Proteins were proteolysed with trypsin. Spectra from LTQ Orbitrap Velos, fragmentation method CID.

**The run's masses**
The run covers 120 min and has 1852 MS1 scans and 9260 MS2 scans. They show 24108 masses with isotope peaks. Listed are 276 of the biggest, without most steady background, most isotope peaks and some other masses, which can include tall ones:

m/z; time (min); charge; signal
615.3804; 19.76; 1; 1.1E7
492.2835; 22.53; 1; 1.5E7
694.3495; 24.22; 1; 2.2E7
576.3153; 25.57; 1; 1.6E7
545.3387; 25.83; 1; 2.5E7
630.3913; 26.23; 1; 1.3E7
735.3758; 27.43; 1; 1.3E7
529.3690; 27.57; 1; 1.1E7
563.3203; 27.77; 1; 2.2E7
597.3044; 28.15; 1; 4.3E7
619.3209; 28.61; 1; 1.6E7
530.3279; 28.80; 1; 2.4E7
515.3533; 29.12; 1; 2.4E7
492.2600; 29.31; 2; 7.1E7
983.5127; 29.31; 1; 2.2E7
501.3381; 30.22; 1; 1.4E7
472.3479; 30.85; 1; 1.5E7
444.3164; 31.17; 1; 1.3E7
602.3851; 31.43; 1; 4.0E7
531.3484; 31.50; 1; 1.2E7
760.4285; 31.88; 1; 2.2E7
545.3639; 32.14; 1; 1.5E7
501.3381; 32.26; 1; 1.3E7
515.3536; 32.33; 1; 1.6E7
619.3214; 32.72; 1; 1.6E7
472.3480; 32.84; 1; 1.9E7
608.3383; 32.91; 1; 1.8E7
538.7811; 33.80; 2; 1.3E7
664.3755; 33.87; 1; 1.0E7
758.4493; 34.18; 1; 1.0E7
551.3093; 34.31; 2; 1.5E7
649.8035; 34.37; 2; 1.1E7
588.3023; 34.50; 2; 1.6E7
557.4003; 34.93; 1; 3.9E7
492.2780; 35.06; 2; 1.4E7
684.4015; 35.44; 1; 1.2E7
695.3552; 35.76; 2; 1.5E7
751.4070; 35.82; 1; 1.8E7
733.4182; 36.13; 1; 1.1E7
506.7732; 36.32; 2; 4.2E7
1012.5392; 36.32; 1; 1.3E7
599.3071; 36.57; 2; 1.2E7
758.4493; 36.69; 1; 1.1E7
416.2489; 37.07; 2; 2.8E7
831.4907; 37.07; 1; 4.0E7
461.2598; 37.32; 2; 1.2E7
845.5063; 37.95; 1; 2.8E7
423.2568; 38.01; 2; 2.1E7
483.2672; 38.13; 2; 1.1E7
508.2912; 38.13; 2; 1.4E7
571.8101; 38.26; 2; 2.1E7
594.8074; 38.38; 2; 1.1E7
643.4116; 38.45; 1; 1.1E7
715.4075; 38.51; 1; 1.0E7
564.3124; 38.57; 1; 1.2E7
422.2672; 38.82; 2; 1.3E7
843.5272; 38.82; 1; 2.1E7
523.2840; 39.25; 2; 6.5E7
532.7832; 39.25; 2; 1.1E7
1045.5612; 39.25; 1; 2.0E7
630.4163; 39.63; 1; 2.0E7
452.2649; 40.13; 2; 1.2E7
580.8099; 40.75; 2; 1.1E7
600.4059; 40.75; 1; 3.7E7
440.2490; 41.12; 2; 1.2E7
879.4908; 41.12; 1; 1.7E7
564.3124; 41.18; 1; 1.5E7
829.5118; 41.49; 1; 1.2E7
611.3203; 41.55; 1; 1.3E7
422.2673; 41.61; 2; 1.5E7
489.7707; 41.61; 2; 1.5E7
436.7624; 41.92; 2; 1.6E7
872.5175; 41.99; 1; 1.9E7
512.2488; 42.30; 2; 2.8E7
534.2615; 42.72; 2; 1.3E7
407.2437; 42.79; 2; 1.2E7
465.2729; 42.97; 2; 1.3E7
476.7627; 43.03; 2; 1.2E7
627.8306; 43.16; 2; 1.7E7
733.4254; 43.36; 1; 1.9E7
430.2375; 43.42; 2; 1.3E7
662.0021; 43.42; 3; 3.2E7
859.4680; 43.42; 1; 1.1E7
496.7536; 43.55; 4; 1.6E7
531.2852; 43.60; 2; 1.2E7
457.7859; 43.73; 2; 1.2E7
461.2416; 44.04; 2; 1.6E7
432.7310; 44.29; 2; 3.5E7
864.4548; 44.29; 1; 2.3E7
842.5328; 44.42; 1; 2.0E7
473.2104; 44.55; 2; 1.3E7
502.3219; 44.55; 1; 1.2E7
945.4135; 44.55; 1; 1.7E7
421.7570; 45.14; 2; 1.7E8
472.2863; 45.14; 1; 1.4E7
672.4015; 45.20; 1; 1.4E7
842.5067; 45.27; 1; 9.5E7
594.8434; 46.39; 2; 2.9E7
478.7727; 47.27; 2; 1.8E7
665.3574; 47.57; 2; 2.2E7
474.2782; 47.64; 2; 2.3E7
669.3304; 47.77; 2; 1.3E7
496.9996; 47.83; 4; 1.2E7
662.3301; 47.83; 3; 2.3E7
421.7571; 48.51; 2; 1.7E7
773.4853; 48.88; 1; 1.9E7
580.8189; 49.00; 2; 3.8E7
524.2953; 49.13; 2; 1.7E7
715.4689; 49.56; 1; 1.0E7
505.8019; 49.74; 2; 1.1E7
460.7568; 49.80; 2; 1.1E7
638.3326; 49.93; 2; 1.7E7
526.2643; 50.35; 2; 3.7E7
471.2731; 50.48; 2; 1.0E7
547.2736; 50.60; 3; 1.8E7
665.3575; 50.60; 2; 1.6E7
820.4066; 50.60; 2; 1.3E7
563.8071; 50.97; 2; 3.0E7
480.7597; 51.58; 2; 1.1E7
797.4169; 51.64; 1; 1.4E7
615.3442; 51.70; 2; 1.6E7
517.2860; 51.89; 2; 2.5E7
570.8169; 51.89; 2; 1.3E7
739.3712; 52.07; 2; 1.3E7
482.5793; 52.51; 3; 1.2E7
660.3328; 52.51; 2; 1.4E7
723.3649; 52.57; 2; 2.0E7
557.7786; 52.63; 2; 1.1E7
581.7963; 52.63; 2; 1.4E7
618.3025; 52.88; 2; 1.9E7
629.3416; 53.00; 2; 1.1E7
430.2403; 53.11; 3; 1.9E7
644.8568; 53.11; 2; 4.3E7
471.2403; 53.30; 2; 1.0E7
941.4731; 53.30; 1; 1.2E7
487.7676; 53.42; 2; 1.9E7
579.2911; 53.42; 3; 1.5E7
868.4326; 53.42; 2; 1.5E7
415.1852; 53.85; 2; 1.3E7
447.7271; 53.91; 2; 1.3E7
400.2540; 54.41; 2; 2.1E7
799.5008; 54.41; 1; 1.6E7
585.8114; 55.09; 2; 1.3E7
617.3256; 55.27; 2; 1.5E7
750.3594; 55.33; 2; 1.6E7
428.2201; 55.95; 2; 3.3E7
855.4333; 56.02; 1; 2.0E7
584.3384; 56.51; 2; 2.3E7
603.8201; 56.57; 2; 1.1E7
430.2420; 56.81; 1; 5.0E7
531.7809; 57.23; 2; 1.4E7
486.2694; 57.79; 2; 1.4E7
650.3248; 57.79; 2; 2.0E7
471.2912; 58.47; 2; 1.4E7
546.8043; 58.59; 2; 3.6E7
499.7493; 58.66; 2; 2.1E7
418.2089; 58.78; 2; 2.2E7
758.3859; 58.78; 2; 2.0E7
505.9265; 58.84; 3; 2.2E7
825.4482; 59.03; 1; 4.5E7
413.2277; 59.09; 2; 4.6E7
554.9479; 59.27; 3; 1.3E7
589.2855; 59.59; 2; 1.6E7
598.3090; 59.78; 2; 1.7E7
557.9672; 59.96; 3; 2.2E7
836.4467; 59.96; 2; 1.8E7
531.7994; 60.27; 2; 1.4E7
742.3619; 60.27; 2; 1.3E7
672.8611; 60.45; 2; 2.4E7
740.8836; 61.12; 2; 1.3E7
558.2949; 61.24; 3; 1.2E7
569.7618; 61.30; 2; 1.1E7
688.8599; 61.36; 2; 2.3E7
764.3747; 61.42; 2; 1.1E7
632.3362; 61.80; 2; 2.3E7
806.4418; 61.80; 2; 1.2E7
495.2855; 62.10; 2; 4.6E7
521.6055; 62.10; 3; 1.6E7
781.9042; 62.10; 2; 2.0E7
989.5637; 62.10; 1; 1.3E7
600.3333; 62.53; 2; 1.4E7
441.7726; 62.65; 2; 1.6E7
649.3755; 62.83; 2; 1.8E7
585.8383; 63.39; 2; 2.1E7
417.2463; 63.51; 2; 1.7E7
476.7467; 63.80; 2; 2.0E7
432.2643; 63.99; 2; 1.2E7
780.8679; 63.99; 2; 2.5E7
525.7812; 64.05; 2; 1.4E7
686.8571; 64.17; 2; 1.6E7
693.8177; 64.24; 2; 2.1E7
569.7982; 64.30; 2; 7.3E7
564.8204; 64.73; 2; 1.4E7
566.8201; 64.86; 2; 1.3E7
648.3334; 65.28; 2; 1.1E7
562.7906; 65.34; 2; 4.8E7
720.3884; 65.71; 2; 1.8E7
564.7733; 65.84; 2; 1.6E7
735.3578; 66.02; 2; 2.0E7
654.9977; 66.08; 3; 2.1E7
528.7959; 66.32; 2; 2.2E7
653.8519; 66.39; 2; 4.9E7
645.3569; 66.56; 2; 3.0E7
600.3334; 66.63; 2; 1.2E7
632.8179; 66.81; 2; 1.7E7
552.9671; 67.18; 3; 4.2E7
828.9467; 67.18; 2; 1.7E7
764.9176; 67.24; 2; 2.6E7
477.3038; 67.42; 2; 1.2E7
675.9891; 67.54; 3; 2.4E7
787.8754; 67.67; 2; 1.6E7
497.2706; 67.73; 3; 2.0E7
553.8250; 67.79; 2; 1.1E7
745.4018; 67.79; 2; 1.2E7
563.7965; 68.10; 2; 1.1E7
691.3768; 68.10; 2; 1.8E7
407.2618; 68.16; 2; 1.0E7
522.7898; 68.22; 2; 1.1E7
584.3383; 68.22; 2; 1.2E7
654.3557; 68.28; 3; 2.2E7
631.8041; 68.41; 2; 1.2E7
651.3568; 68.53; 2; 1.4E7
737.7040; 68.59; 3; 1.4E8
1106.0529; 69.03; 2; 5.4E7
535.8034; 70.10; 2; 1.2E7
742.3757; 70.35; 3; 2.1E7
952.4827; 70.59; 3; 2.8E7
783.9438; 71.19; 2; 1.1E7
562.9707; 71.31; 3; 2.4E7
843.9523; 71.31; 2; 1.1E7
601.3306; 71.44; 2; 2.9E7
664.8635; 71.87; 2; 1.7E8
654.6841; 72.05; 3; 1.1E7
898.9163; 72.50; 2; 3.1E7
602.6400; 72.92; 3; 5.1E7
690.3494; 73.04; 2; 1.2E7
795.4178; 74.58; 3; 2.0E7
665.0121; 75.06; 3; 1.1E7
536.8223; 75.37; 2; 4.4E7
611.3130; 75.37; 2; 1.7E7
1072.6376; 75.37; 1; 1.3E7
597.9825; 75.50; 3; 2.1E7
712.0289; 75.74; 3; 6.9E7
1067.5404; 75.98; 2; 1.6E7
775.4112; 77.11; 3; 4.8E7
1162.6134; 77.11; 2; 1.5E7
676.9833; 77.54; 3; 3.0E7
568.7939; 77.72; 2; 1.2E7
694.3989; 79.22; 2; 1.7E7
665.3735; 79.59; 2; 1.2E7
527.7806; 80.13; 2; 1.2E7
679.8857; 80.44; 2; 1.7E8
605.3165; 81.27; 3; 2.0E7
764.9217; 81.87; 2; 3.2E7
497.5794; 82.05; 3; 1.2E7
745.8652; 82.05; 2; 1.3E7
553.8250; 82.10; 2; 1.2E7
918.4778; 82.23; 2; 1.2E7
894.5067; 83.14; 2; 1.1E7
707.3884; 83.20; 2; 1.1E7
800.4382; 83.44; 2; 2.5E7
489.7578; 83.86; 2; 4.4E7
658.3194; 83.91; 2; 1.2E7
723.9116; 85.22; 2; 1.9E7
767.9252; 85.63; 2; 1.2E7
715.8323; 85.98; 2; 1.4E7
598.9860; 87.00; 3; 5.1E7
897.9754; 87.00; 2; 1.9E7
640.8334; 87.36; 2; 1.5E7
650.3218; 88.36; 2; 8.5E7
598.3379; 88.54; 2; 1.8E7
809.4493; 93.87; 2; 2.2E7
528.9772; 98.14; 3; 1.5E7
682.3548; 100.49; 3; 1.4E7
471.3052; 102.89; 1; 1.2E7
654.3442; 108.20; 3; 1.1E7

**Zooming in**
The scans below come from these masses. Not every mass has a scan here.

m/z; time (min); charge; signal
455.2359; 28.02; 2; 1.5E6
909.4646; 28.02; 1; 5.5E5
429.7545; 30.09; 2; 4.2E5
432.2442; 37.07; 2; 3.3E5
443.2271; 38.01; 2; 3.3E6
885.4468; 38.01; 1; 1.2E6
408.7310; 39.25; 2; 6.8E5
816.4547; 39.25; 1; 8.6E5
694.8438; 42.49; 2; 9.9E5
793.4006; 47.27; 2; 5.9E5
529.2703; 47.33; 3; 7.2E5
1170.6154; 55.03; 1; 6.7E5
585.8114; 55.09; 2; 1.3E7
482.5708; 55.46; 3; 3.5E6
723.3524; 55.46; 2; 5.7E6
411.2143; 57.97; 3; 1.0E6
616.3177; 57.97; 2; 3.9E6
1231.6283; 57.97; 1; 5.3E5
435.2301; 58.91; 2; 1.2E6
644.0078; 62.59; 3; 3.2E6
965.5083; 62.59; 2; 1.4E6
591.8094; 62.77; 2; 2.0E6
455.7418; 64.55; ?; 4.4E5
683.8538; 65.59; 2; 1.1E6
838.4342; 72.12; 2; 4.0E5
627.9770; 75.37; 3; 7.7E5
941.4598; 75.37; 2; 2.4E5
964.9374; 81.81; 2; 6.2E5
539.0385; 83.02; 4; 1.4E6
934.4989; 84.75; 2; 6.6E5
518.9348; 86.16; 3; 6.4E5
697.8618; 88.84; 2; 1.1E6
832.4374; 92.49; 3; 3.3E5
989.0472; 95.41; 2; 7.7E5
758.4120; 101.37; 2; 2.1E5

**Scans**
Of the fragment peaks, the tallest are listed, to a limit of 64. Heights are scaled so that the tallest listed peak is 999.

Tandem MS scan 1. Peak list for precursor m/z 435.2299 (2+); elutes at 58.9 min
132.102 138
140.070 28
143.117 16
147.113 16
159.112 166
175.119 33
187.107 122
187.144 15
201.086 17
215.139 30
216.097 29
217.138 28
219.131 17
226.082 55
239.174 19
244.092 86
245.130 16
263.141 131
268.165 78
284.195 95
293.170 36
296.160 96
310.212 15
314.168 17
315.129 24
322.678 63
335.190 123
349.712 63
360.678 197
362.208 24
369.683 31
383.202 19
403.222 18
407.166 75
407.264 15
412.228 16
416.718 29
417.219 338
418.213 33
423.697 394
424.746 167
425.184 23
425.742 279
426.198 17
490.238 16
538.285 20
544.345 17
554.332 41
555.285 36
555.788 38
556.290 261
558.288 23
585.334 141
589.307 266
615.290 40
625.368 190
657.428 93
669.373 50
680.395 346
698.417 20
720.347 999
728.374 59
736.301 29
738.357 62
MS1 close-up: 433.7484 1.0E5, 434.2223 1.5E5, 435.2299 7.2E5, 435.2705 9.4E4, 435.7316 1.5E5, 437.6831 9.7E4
Interpreted peaks: 132.102 = y1 | 263.141 = y2 | 362.208 = y3 | 556.290 = y5 | 669.373 = y6 | 335.190 = y6^2+ | 201.086 = b2 | 314.168 = b3 | 738.357 = b7 | 369.683 = b7^2+ | 245.130 = y2-18 | 296.160 = b3-18 | 490.238 = b5-18 | 589.307 = b6-18 | 720.347 = b7-18 | 360.678 = b7-18^2+
Best candidate: EAIGHVML (confidence 0.98)

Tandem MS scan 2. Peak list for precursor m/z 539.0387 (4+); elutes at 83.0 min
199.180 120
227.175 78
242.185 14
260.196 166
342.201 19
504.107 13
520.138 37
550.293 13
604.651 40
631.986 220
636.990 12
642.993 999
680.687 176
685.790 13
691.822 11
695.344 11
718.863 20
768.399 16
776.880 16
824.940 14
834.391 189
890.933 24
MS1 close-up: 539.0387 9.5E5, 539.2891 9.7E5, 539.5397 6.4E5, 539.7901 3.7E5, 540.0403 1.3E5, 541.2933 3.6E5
Interpreted peaks: 260.196 = y2 | 718.863 = y12^2+ | 768.399 = y13^2+ | 824.940 = y14^2+ | 550.293 = y14^3+ | 604.651 = y15^3+ | 642.993 = y16^3+ | 680.687 = y17^3+ | 227.175 = b2 | 342.201 = b3 | 631.986 = b16^3+ | 242.185 = y2-18 | 199.180 = a2
Best candidate: IIDYLVDEFKKEN[Deamidated]GIDLK (confidence 0.75)

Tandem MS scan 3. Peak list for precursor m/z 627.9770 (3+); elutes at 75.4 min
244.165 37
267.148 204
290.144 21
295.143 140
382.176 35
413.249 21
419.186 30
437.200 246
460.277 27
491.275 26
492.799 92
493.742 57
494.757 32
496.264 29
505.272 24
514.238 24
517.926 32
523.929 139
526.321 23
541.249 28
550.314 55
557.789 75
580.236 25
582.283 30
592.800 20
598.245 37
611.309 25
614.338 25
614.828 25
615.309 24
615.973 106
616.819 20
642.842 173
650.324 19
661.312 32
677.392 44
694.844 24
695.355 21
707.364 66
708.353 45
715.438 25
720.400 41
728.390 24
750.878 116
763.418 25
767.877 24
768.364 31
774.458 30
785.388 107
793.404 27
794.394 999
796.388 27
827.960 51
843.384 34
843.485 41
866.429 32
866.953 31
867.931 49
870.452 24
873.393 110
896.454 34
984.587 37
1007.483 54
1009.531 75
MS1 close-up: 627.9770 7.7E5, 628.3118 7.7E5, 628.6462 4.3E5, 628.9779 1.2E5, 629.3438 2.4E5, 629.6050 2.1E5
Interpreted peaks: 290.144 = y2 | 419.186 = y3 | 661.312 = y5 | 873.393 = y7 | 437.200 = y7^2+ | 493.742 = y8^2+ | 557.789 = y9^2+ | 642.842 = y11^2+ | 707.364 = y12^2+ | 750.878 = y13^2+ | 794.394 = y14^2+ | 867.931 = y15^2+ | 295.143 = b2 | 382.176 = b3 | 598.245 = b5 | 896.454 = b8 | 1009.531 = b9 | 505.272 = b9^2+ | 611.309 = b11^2+ | 785.388 = y14-18^2+ | 580.236 = b5-18 | 496.264 = b9-18^2+ | 267.148 = a2
Best candidate: FFSSEGLKLPDELEDR (confidence 0.99)

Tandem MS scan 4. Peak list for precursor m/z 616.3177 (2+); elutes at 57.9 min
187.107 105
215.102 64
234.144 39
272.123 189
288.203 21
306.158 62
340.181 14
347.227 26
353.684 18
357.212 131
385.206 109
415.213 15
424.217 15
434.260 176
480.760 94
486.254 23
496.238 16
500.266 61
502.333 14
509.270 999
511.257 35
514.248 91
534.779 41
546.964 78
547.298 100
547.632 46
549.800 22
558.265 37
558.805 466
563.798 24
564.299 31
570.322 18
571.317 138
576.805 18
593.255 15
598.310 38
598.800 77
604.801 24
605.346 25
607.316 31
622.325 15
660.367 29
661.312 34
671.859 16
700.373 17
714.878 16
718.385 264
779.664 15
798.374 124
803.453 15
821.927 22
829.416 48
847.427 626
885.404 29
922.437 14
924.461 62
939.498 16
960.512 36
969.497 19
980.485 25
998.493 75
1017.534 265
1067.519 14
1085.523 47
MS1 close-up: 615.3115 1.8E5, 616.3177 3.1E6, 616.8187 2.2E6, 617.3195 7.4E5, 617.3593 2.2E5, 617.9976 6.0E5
Interpreted peaks: 234.144 = y2 | 347.227 = y3 | 434.260 = y4 | 571.317 = y5 | 718.385 = y6 | 847.427 = y7 | 424.217 = y7^2+ | 960.512 = y8 | 480.760 = y8^2+ | 1017.534 = y9 | 509.270 = y9^2+ | 558.805 = y10^2+ | 215.102 = b2 | 272.123 = b3 | 385.206 = b4 | 514.248 = b5 | 661.312 = b6 | 798.374 = b7 | 885.404 = b8 | 998.493 = b9 | 1085.523 = b10 | 700.373 = y6-18 | 829.416 = y7-18 | 415.213 = y7-18^2+ | 500.266 = y9-18^2+ | 549.800 = y10-18^2+ | 496.238 = b5-18 | 980.485 = b9-18 | 1067.519 = b10-18 | 187.107 = a2 | 357.212 = a4 | 486.254 = a5 | 607.316 = prec-18^2+
Best candidate: DVGIEFHSLSK (confidence 0.99)

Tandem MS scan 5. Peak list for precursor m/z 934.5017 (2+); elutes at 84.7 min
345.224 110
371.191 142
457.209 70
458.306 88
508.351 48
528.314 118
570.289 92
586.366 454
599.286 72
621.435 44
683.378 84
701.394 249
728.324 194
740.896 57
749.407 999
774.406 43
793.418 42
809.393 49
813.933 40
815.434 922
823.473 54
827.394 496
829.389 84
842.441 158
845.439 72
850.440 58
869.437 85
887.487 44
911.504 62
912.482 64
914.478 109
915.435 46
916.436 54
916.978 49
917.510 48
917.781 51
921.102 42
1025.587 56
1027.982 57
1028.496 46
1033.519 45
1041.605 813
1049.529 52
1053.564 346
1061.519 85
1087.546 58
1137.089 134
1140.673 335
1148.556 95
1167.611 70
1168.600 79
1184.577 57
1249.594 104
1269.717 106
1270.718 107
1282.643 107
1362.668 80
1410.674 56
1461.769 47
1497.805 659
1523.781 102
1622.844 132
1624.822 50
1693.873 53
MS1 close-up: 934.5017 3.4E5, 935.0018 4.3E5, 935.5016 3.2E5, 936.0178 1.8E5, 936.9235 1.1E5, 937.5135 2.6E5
Interpreted peaks: 345.224 = y3 | 458.306 = y4 | 586.366 = y5 | 701.394 = y6 | 815.434 = y7 | 1041.605 = y9 | 1140.673 = y10 | 1269.717 = y11 | 1497.805 = y13 | 749.407 = y13^2+ | 813.933 = y14^2+ | 842.441 = y15^2+ | 371.191 = b4 | 599.286 = b6 | 728.324 = b7 | 827.394 = b8 | 1053.564 = b10 | 1167.611 = b11 | 1282.643 = b12 | 1410.674 = b13 | 1523.781 = b14 | 1622.844 = b15 | 1693.873 = b16 | 683.378 = y6-18 | 911.504 = y8-17 | 740.896 = y13-17^2+ | 869.437 = y16-17^2+ | 809.393 = b8-18 | 457.209 = int(PMEV) | 1270.718 = y11 isotope
Best candidate: LAGEPMEVLINDQLVAR (confidence 0.99)

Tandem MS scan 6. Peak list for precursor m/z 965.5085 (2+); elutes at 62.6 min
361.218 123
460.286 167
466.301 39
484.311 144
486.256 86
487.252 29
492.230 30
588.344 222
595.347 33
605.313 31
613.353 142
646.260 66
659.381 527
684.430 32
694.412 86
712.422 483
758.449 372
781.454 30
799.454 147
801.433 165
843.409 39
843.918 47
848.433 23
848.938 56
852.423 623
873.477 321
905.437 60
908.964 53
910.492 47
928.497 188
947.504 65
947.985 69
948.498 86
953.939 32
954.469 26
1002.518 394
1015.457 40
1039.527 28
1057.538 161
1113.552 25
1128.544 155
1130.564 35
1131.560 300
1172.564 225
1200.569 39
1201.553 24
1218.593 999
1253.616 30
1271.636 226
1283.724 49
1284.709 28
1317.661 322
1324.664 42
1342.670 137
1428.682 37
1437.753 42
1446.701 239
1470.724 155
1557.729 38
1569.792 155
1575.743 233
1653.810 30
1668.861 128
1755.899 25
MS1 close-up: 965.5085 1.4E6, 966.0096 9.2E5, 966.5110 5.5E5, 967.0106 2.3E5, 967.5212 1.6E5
Interpreted peaks: 361.218 = y3 | 460.286 = y4 | 588.344 = y5 | 659.381 = y6 | 758.449 = y7 | 873.477 = y8 | 1002.518 = y9 | 1131.560 = y10 | 1218.593 = y11 | 1317.661 = y12 | 1446.701 = y13 | 1575.743 = y14 | 852.423 = y15^2+ | 908.964 = y16^2+ | 484.311 = b4 | 613.353 = b5 | 712.422 = b6 | 799.454 = b7 | 928.497 = b8 | 1057.538 = b9 | 1172.564 = b10 | 1271.636 = b11 | 1342.670 = b12 | 1470.724 = b13 | 1569.792 = b14 | 1668.861 = b15 | 1755.899 = b16 | 1113.552 = y10-18 | 1428.682 = y13-18 | 1557.729 = y14-18 | 843.918 = y15-17^2+ | 466.301 = b4-18 | 595.347 = b5-18 | 694.412 = b6-18 | 910.492 = b8-18 | 1039.527 = b9-18 | 1253.616 = b11-18 | 1324.664 = b12-18 | 684.430 = a6 | 486.256 = int(KEEV)
Best candidate: LLKEEVSEEDVAQVVSR (confidence 0.99)

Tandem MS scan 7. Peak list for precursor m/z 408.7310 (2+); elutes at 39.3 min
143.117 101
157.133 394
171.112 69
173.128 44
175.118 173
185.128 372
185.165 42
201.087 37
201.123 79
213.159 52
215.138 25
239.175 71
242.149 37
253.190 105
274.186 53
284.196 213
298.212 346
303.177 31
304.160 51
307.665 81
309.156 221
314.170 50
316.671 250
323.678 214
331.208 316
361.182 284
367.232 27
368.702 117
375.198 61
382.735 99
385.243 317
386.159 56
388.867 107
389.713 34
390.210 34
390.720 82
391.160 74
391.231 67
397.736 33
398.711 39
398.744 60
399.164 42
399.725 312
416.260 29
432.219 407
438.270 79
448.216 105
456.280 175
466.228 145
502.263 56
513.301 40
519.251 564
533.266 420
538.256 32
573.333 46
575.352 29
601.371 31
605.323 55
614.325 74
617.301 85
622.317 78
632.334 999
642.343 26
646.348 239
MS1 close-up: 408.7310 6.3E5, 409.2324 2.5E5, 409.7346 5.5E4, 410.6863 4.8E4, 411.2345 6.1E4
Interpreted peaks: 175.118 = y1 | 304.160 = y2 | 375.198 = y3 | 432.219 = y4 | 519.251 = y5 | 632.334 = y6 | 316.671 = y6^2+ | 185.128 = b2 | 298.212 = b3 | 385.243 = b4 | 513.301 = b6 | 642.343 = b7 | 614.325 = y6-18 | 307.665 = y6-18^2+ | 367.232 = b4-18 | 157.133 = a2 | 399.725 = prec-18^2+ | 173.128 = int(LS-28) | 201.087 = int(AE) | 201.123 = int(LS)
Best candidate: ALLSGAER (confidence 0.99)

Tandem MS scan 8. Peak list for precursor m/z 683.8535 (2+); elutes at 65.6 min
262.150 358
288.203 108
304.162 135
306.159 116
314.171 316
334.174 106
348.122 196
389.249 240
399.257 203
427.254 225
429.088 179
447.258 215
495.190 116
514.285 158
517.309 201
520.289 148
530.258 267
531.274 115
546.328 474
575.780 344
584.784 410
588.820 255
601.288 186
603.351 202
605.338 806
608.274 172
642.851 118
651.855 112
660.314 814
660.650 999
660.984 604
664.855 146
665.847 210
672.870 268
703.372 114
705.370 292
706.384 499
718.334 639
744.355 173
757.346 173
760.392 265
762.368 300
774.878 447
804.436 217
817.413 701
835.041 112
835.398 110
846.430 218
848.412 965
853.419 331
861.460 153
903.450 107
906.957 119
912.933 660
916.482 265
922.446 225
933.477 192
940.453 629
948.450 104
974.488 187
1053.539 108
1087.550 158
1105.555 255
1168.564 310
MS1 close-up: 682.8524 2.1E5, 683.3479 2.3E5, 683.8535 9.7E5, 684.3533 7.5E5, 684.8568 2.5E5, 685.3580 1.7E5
Interpreted peaks: 262.150 = y2 | 605.338 = y5 | 706.384 = y6 | 853.419 = y7 | 940.453 = y8 | 1053.539 = y9 | 1168.564 = y10 | 584.784 = y10^2+ | 314.171 = b3 | 427.254 = b4 | 514.285 = b5 | 762.368 = b7 | 1105.555 = b10 | 922.446 = y8-18 | 575.780 = y10-18^2+ | 744.355 = b7-18 | 1087.550 = b10-18 | 399.257 = a4 | 651.855 = prec-64^2+ | 334.174 = int(FVS)
Best candidate: VVDLSM[Oxidation]TPFVSR (confidence 0.99)

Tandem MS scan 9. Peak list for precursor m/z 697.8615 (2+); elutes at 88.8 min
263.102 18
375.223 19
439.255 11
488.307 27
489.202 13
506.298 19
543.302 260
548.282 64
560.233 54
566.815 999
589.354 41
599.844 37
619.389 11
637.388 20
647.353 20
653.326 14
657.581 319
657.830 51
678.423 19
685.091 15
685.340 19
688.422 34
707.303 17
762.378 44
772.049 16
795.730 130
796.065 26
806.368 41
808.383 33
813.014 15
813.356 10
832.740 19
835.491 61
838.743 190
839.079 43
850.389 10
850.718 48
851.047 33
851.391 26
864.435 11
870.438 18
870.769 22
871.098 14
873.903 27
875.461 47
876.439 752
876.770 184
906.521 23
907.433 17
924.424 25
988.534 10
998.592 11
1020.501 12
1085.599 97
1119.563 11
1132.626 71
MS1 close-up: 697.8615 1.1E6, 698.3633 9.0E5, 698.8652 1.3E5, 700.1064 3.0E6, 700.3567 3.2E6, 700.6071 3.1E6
Interpreted peaks: 375.223 = y3 | 488.307 = y4 | 589.354 = y5 | 688.422 = y6 | 835.491 = y7 | 906.521 = y8 | 1132.626 = y10 | 566.815 = y10^2+ | 263.102 = b2 | 489.202 = b4 | 560.233 = b5 | 707.303 = b6 | 806.368 = b7 | 1020.501 = b9 | 1119.563 = b10
Best candidate: FDPEAFVTIVEK (confidence 0.99)

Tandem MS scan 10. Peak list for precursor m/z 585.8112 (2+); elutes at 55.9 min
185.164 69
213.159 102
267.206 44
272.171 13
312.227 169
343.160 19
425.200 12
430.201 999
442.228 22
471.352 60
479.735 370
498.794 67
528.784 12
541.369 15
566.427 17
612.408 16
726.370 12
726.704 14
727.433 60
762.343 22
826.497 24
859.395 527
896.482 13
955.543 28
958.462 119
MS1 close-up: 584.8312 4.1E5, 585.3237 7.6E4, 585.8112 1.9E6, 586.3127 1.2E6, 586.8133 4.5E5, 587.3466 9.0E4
Interpreted peaks: 762.343 = y6 | 859.395 = y7 | 430.201 = y7^2+ | 958.462 = y8 | 479.735 = y8^2+ | 213.159 = b2 | 312.227 = b3 | 185.164 = a2
Best candidate: LVVPPMTEER (confidence 0.90)

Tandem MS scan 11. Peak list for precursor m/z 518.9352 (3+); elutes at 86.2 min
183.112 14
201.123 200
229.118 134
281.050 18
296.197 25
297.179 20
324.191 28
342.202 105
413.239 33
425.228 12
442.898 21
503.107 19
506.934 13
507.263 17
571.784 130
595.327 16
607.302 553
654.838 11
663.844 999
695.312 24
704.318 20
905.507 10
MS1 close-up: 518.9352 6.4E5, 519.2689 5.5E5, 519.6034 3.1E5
Interpreted peaks: 571.784 = y10^2+ | 607.302 = y11^2+ | 663.844 = y12^2+ | 442.898 = y12^3+ | 229.118 = b2 | 342.202 = b3 | 413.239 = b4 | 654.838 = y12-18^2+ | 324.191 = b3-18 | 201.123 = a2
Best candidate: DLLASEAVALMEHR (confidence 0.60)

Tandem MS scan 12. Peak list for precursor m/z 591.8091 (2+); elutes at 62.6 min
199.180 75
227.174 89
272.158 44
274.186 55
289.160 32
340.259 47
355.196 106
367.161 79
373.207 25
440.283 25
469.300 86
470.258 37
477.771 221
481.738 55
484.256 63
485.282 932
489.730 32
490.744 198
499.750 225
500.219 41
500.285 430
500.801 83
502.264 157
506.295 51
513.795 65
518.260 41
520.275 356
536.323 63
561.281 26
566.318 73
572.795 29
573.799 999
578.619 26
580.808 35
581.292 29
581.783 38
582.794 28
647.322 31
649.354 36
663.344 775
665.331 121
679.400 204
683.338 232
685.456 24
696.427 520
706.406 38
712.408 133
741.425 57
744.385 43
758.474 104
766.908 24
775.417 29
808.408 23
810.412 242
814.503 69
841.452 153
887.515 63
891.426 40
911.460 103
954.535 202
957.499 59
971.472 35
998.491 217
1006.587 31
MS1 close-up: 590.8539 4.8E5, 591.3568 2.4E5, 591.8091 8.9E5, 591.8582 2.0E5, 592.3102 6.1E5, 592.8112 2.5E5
Interpreted peaks: 274.186 = y2 | 500.285 = y4 | 663.344 = y5 | 810.412 = y6 | 911.460 = y7 | 998.491 = y8 | 499.750 = y8^2+ | 272.158 = b3 | 373.207 = b4 | 520.275 = b5 | 683.338 = b6 | 490.744 = y8-18^2+ | 355.196 = b4-18 | 502.264 = b5-18 | 665.331 = b6-18 | 891.426 = b8-18
Best candidate: ALSTFYPEVR (confidence 0.99)

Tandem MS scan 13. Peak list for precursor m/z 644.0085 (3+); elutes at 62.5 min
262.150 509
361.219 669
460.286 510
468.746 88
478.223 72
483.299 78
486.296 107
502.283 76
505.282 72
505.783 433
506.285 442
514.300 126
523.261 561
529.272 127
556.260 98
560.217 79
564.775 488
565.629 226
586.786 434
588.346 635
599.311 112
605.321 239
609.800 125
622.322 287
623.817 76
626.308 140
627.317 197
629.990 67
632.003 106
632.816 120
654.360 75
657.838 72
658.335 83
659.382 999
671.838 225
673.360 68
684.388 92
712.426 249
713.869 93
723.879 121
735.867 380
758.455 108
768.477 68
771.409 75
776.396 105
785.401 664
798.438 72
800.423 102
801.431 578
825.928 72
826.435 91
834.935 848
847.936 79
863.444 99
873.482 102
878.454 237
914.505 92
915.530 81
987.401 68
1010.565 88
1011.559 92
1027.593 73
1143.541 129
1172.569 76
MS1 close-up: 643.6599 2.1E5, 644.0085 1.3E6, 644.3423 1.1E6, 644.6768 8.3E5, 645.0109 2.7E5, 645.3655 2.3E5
Same neutral mass as scan 6, at another charge and at about the same time. Shared peaks include that scan's b6, b10, y3, y4, y5, y6, y7 and y8.
Interpreted peaks: 262.150 = y2 | 361.219 = y3 | 460.286 = y4 | 588.346 = y5 | 659.382 = y6 | 758.455 = y7 | 873.482 = y8 | 609.800 = y11^2+ | 712.426 = b6 | 529.272 = b9^2+ | 1172.569 = b10 | 586.786 = b10^2+ | 671.838 = b12^2+ | 735.867 = b13^2+ | 785.401 = b14^2+ | 834.935 = b15^2+ | 878.454 = b16^2+ | 627.317 = b11-18^2+ | 776.396 = b14-18^2+ | 825.928 = b15-18^2+ | 826.435 = b15-18^2+ isotope
Best candidate: LLKEEVSEEDVAQVVSR (confidence 0.99)

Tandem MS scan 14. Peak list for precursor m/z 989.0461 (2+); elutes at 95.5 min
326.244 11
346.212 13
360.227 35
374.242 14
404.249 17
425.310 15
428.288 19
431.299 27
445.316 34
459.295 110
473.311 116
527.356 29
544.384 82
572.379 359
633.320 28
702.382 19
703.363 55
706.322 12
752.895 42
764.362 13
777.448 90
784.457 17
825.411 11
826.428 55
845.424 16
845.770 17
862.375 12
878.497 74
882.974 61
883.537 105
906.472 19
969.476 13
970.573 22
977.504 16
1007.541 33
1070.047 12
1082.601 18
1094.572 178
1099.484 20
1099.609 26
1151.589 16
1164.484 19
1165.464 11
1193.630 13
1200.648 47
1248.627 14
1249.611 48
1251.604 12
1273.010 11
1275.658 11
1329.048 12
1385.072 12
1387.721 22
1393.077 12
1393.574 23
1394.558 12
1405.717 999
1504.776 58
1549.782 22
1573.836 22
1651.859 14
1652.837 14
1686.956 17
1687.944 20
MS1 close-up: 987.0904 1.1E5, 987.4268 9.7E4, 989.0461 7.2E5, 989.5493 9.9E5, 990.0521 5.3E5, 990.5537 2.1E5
Interpreted peaks: 404.249 = y4 | 777.448 = y7 | 878.497 = y8 | 1007.541 = y9 | 1094.572 = y10 | 1193.630 = y11 | 1405.717 = y13 | 703.363 = y13^2+ | 1504.776 = y14 | 752.895 = y14^2+ | 1651.859 = y15 | 826.428 = y15^2+ | 882.974 = y16^2+ | 326.244 = b3 | 473.311 = b4 | 572.379 = b5 | 784.457 = b7 | 883.537 = b8 | 1099.609 = b10 | 1200.648 = b11 | 1573.836 = b14 | 1387.721 = y13-18 | 445.316 = a4 | 544.384 = a5 | 360.227 = int(LFV) | 374.242 = int(ILF)
Best candidate: VILFVPDVSETPYILGSK (confidence 0.99)

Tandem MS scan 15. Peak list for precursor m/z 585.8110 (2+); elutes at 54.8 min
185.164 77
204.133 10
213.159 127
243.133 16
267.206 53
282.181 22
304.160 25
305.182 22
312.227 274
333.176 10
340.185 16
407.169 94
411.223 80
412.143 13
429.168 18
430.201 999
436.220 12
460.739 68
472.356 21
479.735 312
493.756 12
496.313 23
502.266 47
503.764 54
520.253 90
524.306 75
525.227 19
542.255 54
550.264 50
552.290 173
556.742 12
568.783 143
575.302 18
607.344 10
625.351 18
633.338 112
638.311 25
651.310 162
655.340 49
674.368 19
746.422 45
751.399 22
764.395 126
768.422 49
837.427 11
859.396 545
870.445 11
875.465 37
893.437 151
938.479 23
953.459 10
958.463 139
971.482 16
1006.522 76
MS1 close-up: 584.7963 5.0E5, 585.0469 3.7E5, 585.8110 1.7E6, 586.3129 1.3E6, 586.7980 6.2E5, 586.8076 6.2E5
Same precursor as scan 10. Shared peaks include that scan's b2, b3, y7, y7^2+, y8 and y8^2+.
Interpreted peaks: 304.160 = y2 | 859.396 = y7 | 430.201 = y7^2+ | 958.463 = y8 | 479.735 = y8^2+ | 213.159 = b2 | 312.227 = b3 | 185.164 = a2
Best candidate: LVVPPMTEER (confidence 0.85)

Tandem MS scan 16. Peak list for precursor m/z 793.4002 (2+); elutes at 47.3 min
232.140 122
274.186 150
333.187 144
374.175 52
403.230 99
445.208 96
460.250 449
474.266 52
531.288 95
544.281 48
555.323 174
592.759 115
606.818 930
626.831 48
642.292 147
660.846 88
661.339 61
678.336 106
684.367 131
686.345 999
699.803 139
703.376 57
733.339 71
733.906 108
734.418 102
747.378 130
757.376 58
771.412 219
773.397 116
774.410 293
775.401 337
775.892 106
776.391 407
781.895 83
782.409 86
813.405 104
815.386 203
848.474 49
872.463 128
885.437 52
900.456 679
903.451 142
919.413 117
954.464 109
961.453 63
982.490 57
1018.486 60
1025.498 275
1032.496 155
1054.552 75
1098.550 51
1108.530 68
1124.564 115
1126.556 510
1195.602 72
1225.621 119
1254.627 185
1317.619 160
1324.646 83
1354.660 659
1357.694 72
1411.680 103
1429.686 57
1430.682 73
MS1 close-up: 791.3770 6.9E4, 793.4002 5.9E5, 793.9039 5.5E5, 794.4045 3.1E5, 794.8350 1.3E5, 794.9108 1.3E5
Interpreted peaks: 232.140 = y2 | 460.250 = y4 | 686.345 = y6 | 815.386 = y7 | 606.818 = y11^2+ | 374.175 = b3 | 445.208 = b4 | 544.281 = b5 | 771.412 = b7 | 900.456 = b8 | 1126.556 = b10 | 1225.621 = b11 | 1354.660 = b12 | 1411.680 = b13 | 954.464 = y8-17 | 1025.498 = y9-17 | 1124.564 = y10-17 | 1195.602 = y11-17 | 1324.646 = y12-17 | 1108.530 = b10-18 | 872.463 = a8 | 1098.550 = a10
Best candidate: MIEAVARQ[Deamidated]PEVEGR (confidence 0.99)

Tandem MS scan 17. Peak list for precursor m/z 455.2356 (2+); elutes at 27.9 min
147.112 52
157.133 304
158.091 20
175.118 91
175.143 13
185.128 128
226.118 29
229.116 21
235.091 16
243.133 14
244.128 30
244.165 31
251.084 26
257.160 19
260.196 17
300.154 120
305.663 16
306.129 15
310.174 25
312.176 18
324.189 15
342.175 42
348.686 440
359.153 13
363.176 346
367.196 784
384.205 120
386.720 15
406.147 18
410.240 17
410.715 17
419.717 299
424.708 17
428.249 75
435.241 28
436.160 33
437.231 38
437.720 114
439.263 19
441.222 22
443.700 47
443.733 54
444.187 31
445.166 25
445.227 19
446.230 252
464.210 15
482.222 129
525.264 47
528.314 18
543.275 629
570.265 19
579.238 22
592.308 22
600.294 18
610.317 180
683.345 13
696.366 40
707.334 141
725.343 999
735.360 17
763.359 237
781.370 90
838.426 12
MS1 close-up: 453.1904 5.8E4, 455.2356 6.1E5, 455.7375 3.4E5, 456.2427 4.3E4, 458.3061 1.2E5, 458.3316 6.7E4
Interpreted peaks: 147.112 = y1 | 310.174 = y2 | 367.196 = y3 | 482.222 = y4 | 610.317 = y5 | 305.663 = y5^2+ | 725.343 = y6 | 363.176 = y6^2+ | 838.426 = y7 | 419.717 = y7^2+ | 185.128 = b2 | 300.154 = b3 | 428.249 = b4 | 543.275 = b5 | 600.294 = b6 | 763.359 = b7 | 464.210 = y4-18 | 592.308 = y5-18 | 707.334 = y6-18 | 410.715 = y7-18^2+ | 410.240 = b4-18 | 525.264 = b5-18 | 157.133 = a2 | 735.360 = a7 | 446.230 = prec-18^2+ | 229.116 = int(LD) | 244.128 = int(DK) | 359.153 = int(DKD)
Best candidate: ALDKDGYK (confidence 0.99)

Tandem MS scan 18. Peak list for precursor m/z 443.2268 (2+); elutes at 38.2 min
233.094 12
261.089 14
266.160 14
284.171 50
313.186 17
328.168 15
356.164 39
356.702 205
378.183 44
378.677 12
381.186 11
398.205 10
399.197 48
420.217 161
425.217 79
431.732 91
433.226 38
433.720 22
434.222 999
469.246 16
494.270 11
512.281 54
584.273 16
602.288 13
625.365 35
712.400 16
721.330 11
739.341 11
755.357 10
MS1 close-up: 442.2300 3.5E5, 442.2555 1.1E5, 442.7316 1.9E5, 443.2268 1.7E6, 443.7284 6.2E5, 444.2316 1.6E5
Interpreted peaks: 284.171 = y2 | 399.197 = y3 | 512.281 = y4 | 625.365 = y5 | 313.186 = y5^2+ | 261.089 = b2 | 602.288 = b5 | 739.341 = b6 | 266.160 = y2-18 | 381.186 = y3-18 | 494.270 = y4-18 | 356.164 = b3-18 | 469.246 = b4-18 | 584.273 = b5-18 | 721.330 = b6-18 | 233.094 = a2 | 434.222 = prec-18^2+
Best candidate: EMILDHK (confidence 0.99)

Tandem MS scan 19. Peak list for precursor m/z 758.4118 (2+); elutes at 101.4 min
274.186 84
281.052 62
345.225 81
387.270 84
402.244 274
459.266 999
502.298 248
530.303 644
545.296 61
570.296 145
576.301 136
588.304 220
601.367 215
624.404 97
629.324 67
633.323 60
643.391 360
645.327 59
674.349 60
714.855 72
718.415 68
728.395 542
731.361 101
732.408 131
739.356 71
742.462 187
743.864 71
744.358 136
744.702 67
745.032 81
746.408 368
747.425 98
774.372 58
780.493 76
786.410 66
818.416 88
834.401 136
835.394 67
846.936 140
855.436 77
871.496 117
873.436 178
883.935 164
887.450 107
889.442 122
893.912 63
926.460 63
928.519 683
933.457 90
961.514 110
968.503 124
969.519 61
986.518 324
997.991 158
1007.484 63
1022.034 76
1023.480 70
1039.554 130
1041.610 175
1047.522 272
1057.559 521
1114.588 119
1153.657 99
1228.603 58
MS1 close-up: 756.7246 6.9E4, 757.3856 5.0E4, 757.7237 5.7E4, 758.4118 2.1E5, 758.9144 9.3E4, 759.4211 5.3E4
Interpreted peaks: 345.225 = y3 | 402.244 = y4 | 459.266 = y5 | 530.303 = y6 | 643.391 = y7 | 742.462 = y8 | 871.496 = y9 | 928.519 = y10 | 1041.610 = y11 | 588.304 = b5 | 645.327 = b6 | 774.372 = b7 | 873.436 = b8 | 986.518 = b9 | 1057.559 = b10 | 1114.588 = b11 | 1228.603 = b13 | 570.296 = b5-18 | 855.436 = b8-18 | 968.503 = b9-18 | 1039.554 = b10-18
Best candidate: METLLGEVLAGGGLR (confidence 0.99)

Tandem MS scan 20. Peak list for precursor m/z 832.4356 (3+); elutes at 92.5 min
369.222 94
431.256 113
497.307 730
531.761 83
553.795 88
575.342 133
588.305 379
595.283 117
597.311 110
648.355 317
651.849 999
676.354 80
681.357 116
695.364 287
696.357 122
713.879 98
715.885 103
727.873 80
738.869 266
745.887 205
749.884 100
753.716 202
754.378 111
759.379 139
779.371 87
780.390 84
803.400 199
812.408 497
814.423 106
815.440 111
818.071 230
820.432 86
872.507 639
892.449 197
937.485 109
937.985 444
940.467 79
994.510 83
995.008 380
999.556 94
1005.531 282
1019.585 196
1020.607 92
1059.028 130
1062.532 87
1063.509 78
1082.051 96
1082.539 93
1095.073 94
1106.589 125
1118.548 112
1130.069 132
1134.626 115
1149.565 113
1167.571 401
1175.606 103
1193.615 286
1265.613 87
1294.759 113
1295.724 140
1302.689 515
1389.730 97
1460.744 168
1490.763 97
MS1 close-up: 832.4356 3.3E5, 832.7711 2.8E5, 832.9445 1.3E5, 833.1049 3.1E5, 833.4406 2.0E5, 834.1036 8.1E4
Interpreted peaks: 575.342 = y5 | 872.507 = y8 | 1019.585 = y9 | 1302.689 = y12 | 651.849 = y12^2+ | 1389.730 = y13 | 695.364 = y13^2+ | 1490.763 = y14 | 745.887 = y14^2+ | 779.371 = b7 | 892.449 = b8 | 1005.531 = b9 | 1106.589 = b10 | 553.795 = b10^2+ | 1193.615 = b11 | 597.311 = b11^2+ | 681.357 = b13^2+ | 738.869 = b14^2+ | 812.408 = b15^2+ | 1082.051 = b20^2+ | 1175.606 = b11-18 | 588.305 = b11-18^2+ | 803.400 = b15-18^2+
Best candidate: LHENGIDLITSPADFPTVLESVK (confidence 0.90)

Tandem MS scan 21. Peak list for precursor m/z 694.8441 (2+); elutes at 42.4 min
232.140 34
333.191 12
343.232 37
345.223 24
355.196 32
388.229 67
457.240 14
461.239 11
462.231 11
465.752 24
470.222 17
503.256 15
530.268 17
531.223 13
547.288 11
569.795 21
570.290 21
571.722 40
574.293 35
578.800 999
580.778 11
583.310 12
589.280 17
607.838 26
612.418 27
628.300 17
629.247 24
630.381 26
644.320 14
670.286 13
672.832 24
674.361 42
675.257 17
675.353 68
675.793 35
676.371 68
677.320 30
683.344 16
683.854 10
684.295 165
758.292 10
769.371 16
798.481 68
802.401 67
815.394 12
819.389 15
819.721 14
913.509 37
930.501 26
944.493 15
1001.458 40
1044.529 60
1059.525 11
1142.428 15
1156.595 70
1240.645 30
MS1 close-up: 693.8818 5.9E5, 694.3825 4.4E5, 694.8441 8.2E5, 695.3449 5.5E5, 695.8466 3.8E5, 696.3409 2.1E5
Interpreted peaks: 388.229 = y3 | 503.256 = y4 | 574.293 = y5 | 802.401 = y7 | 930.501 = y8 | 465.752 = y8^2+ | 530.268 = y9^2+ | 1156.595 = y10 | 578.800 = y10^2+ | 644.320 = y11^2+ | 815.394 = b7 | 1001.458 = b9 | 457.240 = y8-17^2+ | 569.795 = y10-18^2+ | 570.290 = y10-17^2+ | 684.295 = b6-18 | 355.196 = int(PEK) | 470.222 = int(PEKD) | 583.310 = int(PEKDI)
Best candidate: TMPEKDIADNVR (confidence 0.99)

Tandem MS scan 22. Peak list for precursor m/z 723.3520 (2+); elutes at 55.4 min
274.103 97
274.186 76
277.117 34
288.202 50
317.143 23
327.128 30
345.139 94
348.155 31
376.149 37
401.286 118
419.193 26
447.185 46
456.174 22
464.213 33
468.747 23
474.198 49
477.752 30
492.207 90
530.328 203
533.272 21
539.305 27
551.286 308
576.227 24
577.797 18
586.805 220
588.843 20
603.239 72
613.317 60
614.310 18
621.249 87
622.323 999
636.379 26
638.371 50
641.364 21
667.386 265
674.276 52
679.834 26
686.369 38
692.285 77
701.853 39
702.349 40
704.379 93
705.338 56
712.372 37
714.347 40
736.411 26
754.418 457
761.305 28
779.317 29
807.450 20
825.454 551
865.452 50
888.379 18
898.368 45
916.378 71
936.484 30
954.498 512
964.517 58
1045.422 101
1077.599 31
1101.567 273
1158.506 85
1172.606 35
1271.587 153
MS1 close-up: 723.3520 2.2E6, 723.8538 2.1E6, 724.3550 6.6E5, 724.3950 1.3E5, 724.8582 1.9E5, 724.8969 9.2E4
Interpreted peaks: 288.202 = y2 | 401.286 = y3 | 530.328 = y4 | 667.386 = y5 | 754.418 = y6 | 825.454 = y7 | 954.498 = y8 | 477.752 = y8^2+ | 1101.567 = y9 | 551.286 = y9^2+ | 1172.606 = y10 | 586.805 = y10^2+ | 622.323 = y11^2+ | 679.834 = y12^2+ | 274.103 = b3 | 345.139 = b4 | 492.207 = b5 | 621.249 = b6 | 692.285 = b7 | 779.317 = b8 | 916.378 = b9 | 1045.422 = b10 | 1158.506 = b11 | 1271.587 = b12 | 736.411 = y6-18 | 807.450 = y7-18 | 936.484 = y8-18 | 468.747 = y8-18^2+ | 577.797 = y10-18^2+ | 613.317 = y11-18^2+ | 327.128 = b4-18 | 474.198 = b5-18 | 603.239 = b6-18 | 674.276 = b7-18 | 761.305 = b8-18 | 898.368 = b9-18 | 317.143 = a4 | 464.213 = a5 | 888.379 = a9 | 714.347 = prec-18^2+ | 277.117 = int(FE) | 348.155 = int(AFE) | 419.193 = int(AAFE)
Best candidate: SDAAFEASHELIR (confidence 0.99)

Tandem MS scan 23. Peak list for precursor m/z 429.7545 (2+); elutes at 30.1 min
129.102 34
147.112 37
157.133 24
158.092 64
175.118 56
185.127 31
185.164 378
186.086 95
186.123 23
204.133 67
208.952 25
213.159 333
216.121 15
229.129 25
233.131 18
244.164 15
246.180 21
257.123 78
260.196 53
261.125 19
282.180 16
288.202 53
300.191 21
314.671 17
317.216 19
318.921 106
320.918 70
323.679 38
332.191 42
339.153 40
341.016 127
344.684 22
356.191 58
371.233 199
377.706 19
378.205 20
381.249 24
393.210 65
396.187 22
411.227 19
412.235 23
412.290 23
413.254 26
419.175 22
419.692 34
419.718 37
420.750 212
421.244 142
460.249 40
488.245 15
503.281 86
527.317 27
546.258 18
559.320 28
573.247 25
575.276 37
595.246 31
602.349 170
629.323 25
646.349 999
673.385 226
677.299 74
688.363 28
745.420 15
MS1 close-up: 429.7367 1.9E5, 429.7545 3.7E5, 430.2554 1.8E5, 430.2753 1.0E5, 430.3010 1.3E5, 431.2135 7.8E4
Interpreted peaks: 147.112 = y1 | 332.191 = y3 | 460.249 = y4 | 559.320 = y5 | 646.349 = y6 | 323.679 = y6^2+ | 745.420 = y7 | 213.159 = b2 | 300.191 = b3 | 527.317 = b5 | 129.102 = y1-18 | 629.323 = y6-17 | 314.671 = y6-18^2+ | 282.180 = b3-18 | 381.249 = b4-18 | 185.164 = a2 | 420.750 = prec-18^2+ | 421.244 = prec-17^2+ | 158.092 = int(QG-28) | 186.086 = int(QG)
Best candidate: LVSVQGQK (confidence 0.98)

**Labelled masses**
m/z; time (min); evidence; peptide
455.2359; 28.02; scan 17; ALDKDGYK
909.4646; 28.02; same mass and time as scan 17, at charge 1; ALDKDGYK
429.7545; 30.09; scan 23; LVSVQGQK
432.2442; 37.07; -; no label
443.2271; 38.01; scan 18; EMILDHK
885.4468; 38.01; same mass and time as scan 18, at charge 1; EMILDHK
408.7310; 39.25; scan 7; ALLSGAER
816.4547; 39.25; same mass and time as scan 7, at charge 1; ALLSGAER
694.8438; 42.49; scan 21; TMPEKDIADNVR
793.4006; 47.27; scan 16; MIEAVARQ[Deamidated]PEVEGR
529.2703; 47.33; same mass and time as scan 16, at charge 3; MIEAVARQ[Deamidated]PEVEGR
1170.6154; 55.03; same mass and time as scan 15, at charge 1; LVVPPMTEER
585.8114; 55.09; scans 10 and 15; LVVPPMTEER
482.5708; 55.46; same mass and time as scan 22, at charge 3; SDAAFEASHELIR
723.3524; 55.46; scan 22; SDAAFEASHELIR
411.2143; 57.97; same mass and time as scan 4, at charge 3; DVGIEFHSLSK
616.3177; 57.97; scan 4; DVGIEFHSLSK
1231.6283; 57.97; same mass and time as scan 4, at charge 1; DVGIEFHSLSK
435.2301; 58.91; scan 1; EAIGHVML
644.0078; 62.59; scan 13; LLKEEVSEEDVAQVVSR
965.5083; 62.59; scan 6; LLKEEVSEEDVAQVVSR
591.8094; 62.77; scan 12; ALSTFYPEVR
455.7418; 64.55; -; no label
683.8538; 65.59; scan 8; VVDLSM[Oxidation]TPFVSR
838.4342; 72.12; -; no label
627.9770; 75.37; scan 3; FFSSEGLKLPDELEDR
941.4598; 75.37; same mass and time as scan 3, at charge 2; FFSSEGLKLPDELEDR
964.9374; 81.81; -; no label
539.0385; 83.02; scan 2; IIDYLVDEFKKEN[Deamidated]GIDLK (uncertain)
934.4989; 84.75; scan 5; LAGEPMEVLINDQLVAR
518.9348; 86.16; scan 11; DLLASEAVALMEHR (uncertain)
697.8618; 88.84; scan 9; FDPEAFVTIVEK
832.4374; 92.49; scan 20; LHENGIDLITSPADFPTVLESVK
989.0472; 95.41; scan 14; VILFVPDVSETPYILGSK
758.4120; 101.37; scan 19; METLLGEVLAGGGLR